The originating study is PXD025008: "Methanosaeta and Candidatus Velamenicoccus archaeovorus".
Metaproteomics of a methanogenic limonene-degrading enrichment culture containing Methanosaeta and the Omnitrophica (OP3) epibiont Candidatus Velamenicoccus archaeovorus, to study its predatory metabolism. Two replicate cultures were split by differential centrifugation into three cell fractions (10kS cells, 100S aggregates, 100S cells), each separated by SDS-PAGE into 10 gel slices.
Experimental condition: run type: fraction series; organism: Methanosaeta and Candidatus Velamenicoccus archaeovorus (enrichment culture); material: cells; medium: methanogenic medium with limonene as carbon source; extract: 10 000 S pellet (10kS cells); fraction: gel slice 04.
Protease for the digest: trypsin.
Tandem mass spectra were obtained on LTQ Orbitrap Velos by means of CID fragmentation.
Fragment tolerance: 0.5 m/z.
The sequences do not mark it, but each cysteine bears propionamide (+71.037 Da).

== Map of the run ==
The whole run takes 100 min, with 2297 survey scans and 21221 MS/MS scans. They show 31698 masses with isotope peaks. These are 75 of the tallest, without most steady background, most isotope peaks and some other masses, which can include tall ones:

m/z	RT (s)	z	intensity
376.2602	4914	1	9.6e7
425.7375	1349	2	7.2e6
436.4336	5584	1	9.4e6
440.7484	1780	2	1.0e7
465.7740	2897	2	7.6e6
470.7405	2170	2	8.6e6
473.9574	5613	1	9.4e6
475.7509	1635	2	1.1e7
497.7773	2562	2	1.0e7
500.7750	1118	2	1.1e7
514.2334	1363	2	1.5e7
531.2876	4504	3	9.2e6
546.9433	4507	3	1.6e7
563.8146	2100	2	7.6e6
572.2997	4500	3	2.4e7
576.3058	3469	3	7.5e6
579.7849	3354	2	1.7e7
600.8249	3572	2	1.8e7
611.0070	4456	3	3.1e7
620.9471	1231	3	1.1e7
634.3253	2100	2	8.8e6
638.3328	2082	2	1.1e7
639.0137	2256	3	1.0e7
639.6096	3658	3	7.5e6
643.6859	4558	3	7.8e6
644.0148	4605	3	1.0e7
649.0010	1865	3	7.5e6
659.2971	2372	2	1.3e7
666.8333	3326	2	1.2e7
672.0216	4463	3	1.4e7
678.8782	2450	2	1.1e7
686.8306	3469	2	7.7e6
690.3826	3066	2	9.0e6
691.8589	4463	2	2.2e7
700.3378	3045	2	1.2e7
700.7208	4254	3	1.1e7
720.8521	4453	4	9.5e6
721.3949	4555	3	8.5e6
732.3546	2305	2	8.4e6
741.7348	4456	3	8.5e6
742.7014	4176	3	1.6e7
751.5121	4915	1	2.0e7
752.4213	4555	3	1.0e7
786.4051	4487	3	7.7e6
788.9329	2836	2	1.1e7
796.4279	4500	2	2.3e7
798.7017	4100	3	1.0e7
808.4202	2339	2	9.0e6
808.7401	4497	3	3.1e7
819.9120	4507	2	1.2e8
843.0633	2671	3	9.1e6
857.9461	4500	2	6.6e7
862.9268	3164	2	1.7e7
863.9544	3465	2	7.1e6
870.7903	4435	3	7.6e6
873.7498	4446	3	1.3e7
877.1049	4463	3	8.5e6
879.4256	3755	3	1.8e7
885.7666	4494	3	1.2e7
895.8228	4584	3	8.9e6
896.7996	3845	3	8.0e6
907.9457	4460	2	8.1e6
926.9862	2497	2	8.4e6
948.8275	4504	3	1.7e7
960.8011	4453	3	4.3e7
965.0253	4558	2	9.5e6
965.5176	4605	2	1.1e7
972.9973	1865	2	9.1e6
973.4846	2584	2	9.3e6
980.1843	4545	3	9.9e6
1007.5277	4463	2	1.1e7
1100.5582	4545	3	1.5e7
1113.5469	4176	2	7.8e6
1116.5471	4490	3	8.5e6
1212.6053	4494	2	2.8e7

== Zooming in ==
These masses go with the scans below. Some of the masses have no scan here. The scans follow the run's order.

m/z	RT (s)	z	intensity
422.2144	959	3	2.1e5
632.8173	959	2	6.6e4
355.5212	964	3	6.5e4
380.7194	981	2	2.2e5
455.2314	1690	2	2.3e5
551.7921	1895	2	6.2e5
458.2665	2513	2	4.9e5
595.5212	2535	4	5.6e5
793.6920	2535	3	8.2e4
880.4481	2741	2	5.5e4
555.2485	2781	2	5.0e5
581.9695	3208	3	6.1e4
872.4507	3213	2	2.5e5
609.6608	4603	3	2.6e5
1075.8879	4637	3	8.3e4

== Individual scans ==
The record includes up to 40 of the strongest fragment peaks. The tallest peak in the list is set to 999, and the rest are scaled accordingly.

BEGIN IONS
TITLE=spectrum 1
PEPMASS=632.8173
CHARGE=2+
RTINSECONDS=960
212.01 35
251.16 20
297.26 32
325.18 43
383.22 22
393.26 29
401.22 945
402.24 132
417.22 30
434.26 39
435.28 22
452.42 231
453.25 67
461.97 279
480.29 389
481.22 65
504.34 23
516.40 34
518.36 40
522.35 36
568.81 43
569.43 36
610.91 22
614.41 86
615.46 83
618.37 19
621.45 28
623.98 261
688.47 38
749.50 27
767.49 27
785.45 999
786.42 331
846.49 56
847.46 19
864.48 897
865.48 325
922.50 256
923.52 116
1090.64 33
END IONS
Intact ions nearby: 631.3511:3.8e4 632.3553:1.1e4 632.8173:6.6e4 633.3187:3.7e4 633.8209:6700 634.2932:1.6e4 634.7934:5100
Ranking: {"GATIHPTADPER": "99%"}
Matched peaks: 212.01 b3-H2O, 325.18 b4-H2O, 383.22 y3-H2O, 393.26 y7(2+), 401.22 y3, 402.24 y3 iso1, 452.42 a5, 461.97 y8(2+), 480.29 b5, 481.22 b5 iso1, 516.40 y4, 518.36 y9(2+), 568.81 y10(2+), 623.98 p-H2O(2+), 688.47 y6, 749.50 b8, 767.49 y7-H2O, 785.45 y7, 786.42 y7 iso1, 846.49 b9-H2O, 864.48 b9, 865.48 b9 iso1, 922.50 y8, 923.52 y8 iso1, 1090.64 b11

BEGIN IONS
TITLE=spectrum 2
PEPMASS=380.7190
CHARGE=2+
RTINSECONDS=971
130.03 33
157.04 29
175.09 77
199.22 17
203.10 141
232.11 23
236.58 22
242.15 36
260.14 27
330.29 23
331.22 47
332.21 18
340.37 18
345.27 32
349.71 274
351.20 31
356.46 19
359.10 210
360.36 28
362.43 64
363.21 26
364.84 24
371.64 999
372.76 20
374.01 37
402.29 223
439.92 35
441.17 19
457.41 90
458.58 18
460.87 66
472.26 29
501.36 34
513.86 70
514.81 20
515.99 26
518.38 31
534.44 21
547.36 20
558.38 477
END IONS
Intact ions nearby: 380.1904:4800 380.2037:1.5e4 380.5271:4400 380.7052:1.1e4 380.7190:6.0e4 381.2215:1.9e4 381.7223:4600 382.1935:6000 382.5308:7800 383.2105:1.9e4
Ranking: {"TTGVGLGR": "98%"}
Matched peaks: 203.10 b2, 242.15 b3-H2O, 260.14 b3, 331.22 a4, 345.27 y3, 359.10 b4, 371.64 p-H2O(2+), 402.29 y4, 558.38 y6

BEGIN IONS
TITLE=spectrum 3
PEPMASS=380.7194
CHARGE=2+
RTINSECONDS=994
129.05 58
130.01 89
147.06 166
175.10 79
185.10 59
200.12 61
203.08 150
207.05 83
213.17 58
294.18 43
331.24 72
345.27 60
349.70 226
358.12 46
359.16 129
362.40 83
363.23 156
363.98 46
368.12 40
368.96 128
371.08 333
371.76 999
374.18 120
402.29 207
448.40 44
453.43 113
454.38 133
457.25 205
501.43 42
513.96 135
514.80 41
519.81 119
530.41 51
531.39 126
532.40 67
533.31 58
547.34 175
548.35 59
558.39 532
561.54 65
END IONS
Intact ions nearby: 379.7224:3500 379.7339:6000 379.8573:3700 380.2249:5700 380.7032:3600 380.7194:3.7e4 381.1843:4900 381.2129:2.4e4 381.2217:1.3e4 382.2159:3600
The same precursor as scan 2 and at about the same time. The peaks in common include that scan's b2, b4, y3, y4 and y6.
Ranking: {"TTGVGLGR": "85%"}
Matched peaks: 185.10 b2-H2O, 203.08 b2, 345.27 y3, 359.16 b4, 371.76 p-H2O(2+), 402.29 y4, 558.39 y6

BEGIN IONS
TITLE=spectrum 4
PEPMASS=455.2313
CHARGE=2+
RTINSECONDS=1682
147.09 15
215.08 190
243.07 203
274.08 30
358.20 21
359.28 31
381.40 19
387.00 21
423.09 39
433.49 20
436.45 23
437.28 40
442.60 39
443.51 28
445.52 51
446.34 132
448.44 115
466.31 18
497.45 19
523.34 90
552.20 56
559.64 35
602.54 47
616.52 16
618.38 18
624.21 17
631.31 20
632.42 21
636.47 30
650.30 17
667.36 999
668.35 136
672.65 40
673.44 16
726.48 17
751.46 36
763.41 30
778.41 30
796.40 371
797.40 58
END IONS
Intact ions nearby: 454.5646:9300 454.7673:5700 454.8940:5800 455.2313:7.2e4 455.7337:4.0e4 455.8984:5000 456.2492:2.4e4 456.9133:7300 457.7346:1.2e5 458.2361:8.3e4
Ranking: {"IEDEYLK": "99%"}
Matched peaks: 147.09 y1, 215.08 a2, 243.07 b2, 358.20 b3, 423.09 y3, 446.34 p-H2O(2+), 552.20 y4, 632.42 b5-H2O, 667.36 y5, 668.35 y5 iso1, 763.41 b6, 778.41 y6-H2O, 796.40 y6, 797.40 y6 iso1

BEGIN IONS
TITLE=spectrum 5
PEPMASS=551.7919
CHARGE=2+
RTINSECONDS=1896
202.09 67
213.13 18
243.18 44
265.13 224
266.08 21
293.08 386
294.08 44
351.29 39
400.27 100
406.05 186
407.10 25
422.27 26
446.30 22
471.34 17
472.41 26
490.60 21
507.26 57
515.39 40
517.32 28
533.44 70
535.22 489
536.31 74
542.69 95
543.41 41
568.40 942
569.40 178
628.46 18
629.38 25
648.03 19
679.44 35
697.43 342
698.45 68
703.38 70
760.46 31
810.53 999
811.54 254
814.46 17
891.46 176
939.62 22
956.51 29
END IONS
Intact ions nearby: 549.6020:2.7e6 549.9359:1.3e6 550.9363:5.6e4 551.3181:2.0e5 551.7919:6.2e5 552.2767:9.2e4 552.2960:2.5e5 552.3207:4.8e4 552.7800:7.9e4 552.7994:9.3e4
Ranking: {"YELEPAPGVK": "99%"}
Matched peaks: 265.13 a2, 293.08 b2, 400.27 y4, 406.05 y8(2+) or b3, 471.34 y5, 507.26 a4, 517.32 b4-H2O, 535.22 b4, 536.31 b4 iso1, 542.69 p-H2O(2+), 568.40 y6, 569.40 y6 iso1, 679.44 y7-H2O, 697.43 y7, 698.45 y7 iso1, 703.38 b6, 810.53 y8, 811.54 y8 iso1, 939.62 y9, 956.51 b9

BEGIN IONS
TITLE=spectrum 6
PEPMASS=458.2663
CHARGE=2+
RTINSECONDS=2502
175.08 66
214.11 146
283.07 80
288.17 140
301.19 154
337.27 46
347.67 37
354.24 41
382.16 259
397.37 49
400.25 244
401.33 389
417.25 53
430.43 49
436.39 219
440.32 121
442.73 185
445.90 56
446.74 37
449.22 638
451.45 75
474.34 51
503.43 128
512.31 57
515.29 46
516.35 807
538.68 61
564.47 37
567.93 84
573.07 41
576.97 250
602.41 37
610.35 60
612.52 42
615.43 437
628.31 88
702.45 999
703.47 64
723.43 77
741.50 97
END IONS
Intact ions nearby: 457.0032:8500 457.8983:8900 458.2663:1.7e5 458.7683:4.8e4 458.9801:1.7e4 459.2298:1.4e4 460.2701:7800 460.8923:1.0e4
Ranking: {"GGVSVDLLR": "99%"}
Matched peaks: 175.08 y1, 214.11 b3, 283.07 b4-H2O, 288.17 y2, 301.19 b4, 382.16 b5-H2O, 400.25 b5, 401.33 y3, 449.22 p-H2O(2+), 515.29 b6, 516.35 y4, 610.35 b7-H2O, 615.43 y5, 628.31 b7, 702.45 y6, 703.47 y6 iso1, 723.43 b8-H2O, 741.50 b8

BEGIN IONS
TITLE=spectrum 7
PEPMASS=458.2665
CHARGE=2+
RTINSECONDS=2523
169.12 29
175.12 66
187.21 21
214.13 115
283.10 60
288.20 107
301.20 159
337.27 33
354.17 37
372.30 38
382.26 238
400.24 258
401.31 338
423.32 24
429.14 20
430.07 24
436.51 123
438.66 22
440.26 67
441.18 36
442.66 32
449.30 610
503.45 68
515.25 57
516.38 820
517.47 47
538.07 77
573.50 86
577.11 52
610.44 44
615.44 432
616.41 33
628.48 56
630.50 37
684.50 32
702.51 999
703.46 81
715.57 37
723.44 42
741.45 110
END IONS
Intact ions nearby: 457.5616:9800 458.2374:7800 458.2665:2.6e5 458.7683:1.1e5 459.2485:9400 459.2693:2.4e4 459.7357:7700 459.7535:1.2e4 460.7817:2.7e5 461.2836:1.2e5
Same precursor as scan 6 and at about the same time. Shared peaks include scan 6's b7, b8, y1, y2, y3, y4, y5 and y6.
Ranking: {"GGVSVDLLR": "99%"}
Matched peaks: 175.12 y1, 214.13 b3, 283.10 b4-H2O, 288.20 y2, 301.20 b4, 372.30 a5, 382.26 b5-H2O, 400.24 b5, 401.31 y3, 449.30 p-H2O(2+), 515.25 b6, 516.38 y4, 517.47 y4 iso1, 610.44 b7-H2O, 615.44 y5, 616.41 y5 iso1, 628.48 b7, 684.50 y6-H2O, 702.51 y6, 703.46 y6 iso1, 723.44 b8-H2O, 741.45 b8

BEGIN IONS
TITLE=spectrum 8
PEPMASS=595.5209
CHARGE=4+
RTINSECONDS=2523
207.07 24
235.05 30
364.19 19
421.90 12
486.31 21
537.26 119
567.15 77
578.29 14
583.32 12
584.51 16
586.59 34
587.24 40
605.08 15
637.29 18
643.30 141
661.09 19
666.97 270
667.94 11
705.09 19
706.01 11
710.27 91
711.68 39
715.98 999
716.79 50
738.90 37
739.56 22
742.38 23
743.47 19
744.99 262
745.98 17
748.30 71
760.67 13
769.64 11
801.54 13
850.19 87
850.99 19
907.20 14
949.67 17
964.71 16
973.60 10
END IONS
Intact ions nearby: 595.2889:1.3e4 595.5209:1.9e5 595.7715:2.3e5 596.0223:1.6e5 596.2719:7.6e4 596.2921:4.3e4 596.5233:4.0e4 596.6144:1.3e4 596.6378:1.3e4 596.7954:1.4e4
Ranking: {"FSFANNPSGHFSDEVTQHETK": "99%"}
Matched peaks: 207.07 a2, 235.05 b2, 486.31 y8(2+), 567.15 b5, 587.24 y10(2+), 643.30 y17(3+), 666.97 y18(3+), 715.98 y19(3+), 744.99 y20(3+) or b20(3+), 850.19 y15(2+)

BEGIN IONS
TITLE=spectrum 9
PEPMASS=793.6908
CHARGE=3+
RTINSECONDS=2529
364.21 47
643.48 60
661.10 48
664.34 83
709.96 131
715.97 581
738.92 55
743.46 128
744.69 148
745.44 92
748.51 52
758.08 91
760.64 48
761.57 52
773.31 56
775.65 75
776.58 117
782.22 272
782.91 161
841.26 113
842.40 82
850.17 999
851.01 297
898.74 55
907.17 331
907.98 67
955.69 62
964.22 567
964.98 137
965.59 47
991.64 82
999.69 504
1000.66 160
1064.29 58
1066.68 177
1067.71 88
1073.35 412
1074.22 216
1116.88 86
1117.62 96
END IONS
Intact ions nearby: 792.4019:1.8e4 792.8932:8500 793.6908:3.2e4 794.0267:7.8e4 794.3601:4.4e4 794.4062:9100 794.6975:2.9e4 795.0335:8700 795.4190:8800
Ranking: {"FSFANNPSGHFSDEVTQHETK": "99%"}
Matched peaks: 364.21 b3-H2O, 664.34 b6-NH3, 715.97 y19(3+), 743.46 y6, 744.69 y20(3+), 758.08 y13(2+), 850.17 y15(2+), 907.17 y16(2+), 964.22 y17(2+), 999.69 y18(2+), 1066.68 b19(2+), 1073.35 y19(2+), 1116.88 y20(2+) or b20(2+)

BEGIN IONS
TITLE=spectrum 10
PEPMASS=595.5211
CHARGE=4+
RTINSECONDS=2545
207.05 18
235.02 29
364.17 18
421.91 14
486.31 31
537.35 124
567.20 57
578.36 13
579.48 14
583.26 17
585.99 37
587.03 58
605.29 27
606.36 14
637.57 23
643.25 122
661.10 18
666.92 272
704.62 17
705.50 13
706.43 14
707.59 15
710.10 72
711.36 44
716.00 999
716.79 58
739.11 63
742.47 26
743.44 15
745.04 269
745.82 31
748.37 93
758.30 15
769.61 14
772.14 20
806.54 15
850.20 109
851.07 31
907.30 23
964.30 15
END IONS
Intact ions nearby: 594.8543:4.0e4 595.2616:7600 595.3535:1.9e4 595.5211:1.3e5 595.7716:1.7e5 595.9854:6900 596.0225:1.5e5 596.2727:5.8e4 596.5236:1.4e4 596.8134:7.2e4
The same precursor as scan 8 and at about the same time. The peaks in common include scan 8's b2, b5, y8(2+), y15(2+), y17(3+), y18(3+) and y19(3+).
Ranking: {"FSFANNPSGHFSDEVTQHETK": "99%"}
Matched peaks: 235.02 b2, 486.31 y8(2+), 567.20 b5, 605.29 y16(3+), 643.25 y17(3+), 666.92 y18(3+), 716.00 y19(3+), 745.04 y20(3+) or b20(3+), 850.20 y15(2+), 907.30 y16(2+)

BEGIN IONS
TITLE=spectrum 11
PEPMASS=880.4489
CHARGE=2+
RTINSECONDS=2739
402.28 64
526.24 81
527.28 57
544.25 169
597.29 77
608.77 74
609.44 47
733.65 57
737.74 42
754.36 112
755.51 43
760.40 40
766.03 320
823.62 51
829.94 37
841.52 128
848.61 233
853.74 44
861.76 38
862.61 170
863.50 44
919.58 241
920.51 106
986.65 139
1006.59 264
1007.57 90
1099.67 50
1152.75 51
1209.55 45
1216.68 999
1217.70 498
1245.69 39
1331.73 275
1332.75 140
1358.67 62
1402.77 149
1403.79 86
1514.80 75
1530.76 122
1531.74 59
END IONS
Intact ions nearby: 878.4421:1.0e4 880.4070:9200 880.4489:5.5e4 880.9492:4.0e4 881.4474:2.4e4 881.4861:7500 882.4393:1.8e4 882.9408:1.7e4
Ranking: {"TQGAADPLSGEM(ox)ALGVVK": "99%"}
Matched peaks: 402.28 y4, 526.24 b6-H2O, 544.25 b6, 608.77 y12(2+), 733.65 y7, 754.36 b8, 755.51 b8 iso1, 766.03 y16(2+), 829.94 y17(2+), 841.52 b9, 862.61 y8, 863.50 y8 iso1, 919.58 y9, 920.51 y9 iso1, 1006.59 y10, 1007.57 y10 iso1, 1216.68 y12, 1217.70 y12 iso1, 1245.69 b13, 1331.73 y13, 1332.75 y13 iso1, 1358.67 b14, 1402.77 y14, 1403.79 y14 iso1, 1514.80 b16, 1530.76 y16, 1531.74 y16 iso1

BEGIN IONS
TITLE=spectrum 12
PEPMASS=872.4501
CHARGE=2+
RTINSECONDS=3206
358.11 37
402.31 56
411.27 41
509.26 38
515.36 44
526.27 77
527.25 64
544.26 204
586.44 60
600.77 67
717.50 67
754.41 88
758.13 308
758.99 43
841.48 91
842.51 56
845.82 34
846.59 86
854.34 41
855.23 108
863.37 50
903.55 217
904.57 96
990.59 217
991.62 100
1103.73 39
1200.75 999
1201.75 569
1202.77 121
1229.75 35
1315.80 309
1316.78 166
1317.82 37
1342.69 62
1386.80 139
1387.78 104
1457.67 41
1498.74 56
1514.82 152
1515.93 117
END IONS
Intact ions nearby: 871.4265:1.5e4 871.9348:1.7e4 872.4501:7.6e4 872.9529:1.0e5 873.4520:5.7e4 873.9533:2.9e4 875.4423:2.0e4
Against scan 11, this peptide measures about 16.00 Da lighter. Shared peaks include that scan's b6, b8, b9 and y4. Moved by the same mass: that scan's b13 to 1229.75, b14 to 1342.69, b16 to 1498.74, y7 to 717.50, y8 to 846.59.
Ranking: {"TQGAADPLSGEMALGVVK": "99%"}
Matched peaks: 358.11 b4, 402.31 y4, 411.27 b5-H2O, 515.36 y5, 526.27 b6-H2O, 544.26 b6, 586.44 y6, 600.77 y12(2+), 717.50 y7, 754.41 b8, 758.13 y16(2+), 841.48 b9, 842.51 b9 iso1, 846.59 y8, 903.55 y9, 904.57 y9 iso1, 990.59 y10, 991.62 y10 iso1, 1103.73 y11, 1200.75 y12, 1201.75 y12 iso1, 1229.75 b13, 1315.80 y13, 1316.78 y13 iso1, 1342.69 b14, 1386.80 y14, 1387.78 y14 iso1, 1498.74 b16, 1514.82 y16, 1515.93 y16 iso1

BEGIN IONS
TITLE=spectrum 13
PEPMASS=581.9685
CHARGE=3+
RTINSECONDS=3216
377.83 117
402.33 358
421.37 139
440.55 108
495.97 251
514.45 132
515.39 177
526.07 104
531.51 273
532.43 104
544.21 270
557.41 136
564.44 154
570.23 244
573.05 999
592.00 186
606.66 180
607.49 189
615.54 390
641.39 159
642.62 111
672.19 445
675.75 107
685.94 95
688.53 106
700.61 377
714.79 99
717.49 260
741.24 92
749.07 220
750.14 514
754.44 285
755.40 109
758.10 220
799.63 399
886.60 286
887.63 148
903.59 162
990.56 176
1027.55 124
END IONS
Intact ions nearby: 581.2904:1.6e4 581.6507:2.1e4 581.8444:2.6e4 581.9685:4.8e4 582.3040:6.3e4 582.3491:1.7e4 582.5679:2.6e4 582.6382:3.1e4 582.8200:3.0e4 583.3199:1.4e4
The same neutral mass as scan 12, at another charge and at about the same time. Shared peaks include that scan's b6, b8, y4, y5, y7, y9, y10 and y16(2+).
Ranking: {"TQGAADPLSGEMALGVVK": "90%"}
Matched peaks: 402.33 y4, 421.37 b9(2+), 495.97 y10(2+), 514.45 b11(2+), 515.39 y5, 544.21 b6, 592.00 y12-H2O(2+), 615.54 b13(2+), 641.39 b7, 672.19 b14(2+), 700.61 b15(2+), 717.49 y7, 749.07 y16-H2O(2+), 750.14 b16(2+), 754.44 b8, 755.40 b8 iso1, 758.10 y16(2+), 799.63 b17(2+), 903.59 y9, 990.56 y10, 1027.55 b11

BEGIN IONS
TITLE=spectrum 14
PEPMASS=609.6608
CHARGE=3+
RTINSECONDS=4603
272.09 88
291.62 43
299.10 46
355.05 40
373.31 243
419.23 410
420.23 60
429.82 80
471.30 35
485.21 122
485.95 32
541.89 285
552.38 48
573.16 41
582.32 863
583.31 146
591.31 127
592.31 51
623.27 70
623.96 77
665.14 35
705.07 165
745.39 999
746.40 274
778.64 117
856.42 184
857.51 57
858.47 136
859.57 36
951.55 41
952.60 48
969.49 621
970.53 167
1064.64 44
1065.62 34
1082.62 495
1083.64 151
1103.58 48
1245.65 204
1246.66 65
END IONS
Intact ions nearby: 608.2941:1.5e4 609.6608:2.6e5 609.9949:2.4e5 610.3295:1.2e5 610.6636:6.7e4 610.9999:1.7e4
Ranking: {"TGINLLEDLLYYFPR": "99%"}
Matched peaks: 272.09 y2 or b3, 291.62 y4(2+), 373.31 y5(2+), 419.23 y3, 420.23 y3 iso1, 429.82 y6(2+), 471.30 a5, 485.21 b9(2+), 541.89 b10(2+), 582.32 y4, 583.31 y4 iso1, 623.27 b11(2+), 665.14 y10(2+), 705.07 b12(2+), 745.39 y5, 746.40 y5 iso1, 778.64 y12(2+) or b13(2+), 856.42 b8, 857.51 b8 iso1, 858.47 y6, 859.57 y6 iso1, 951.55 b9-H2O, 969.49 b9, 970.53 b9 iso1, 1064.64 b10-H2O, 1065.62 b10-H2O iso1, 1082.62 b10, 1083.64 b10 iso1, 1245.65 b11, 1246.66 b11 iso1

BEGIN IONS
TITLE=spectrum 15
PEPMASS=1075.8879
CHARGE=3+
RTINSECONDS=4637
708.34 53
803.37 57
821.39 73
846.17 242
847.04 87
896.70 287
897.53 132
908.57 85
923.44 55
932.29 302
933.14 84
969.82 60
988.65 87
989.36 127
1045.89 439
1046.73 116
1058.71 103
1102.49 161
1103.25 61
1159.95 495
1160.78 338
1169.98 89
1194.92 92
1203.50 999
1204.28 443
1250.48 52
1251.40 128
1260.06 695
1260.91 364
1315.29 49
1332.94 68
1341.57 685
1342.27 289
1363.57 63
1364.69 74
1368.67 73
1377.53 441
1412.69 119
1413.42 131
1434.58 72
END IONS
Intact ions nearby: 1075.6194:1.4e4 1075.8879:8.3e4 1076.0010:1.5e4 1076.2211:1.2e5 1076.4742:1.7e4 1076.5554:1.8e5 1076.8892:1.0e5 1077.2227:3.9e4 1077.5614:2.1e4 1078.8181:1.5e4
Ranking: {"DDATAAYLSDLNLATPALEDIVHQMIGLVR": "90%"}
Matched peaks: 708.34 b7, 803.37 b8-H2O, 821.39 b8, 846.17 y15(2+), 896.70 y16(2+), 908.57 b9, 932.29 y17(2+), 988.65 y18(2+), 1045.89 y19(2+), 1102.49 y20(2+), 1159.95 y21(2+), 1203.50 y22(2+), 1250.48 b12, 1260.06 y23(2+), 1341.57 y24(2+), 1363.57 b13, 1412.69 y26(2+), 1434.58 b14

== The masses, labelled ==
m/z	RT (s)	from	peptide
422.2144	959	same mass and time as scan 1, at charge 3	GATIHPTADPER
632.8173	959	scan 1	GATIHPTADPER
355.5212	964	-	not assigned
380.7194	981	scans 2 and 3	TTGVGLGR
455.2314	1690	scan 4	IEDEYLK
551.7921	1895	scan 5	YELEPAPGVK
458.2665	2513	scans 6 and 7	GGVSVDLLR
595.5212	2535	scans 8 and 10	FSFANNPSGHFSDEVTQHETK
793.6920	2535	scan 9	FSFANNPSGHFSDEVTQHETK
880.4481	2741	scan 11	TQGAADPLSGEM(ox)ALGVVK
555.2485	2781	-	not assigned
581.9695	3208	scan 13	TQGAADPLSGEMALGVVK
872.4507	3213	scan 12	TQGAADPLSGEMALGVVK
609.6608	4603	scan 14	TGINLLEDLLYYFPR
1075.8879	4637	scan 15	DDATAAYLSDLNLATPALEDIVHQMIGLVR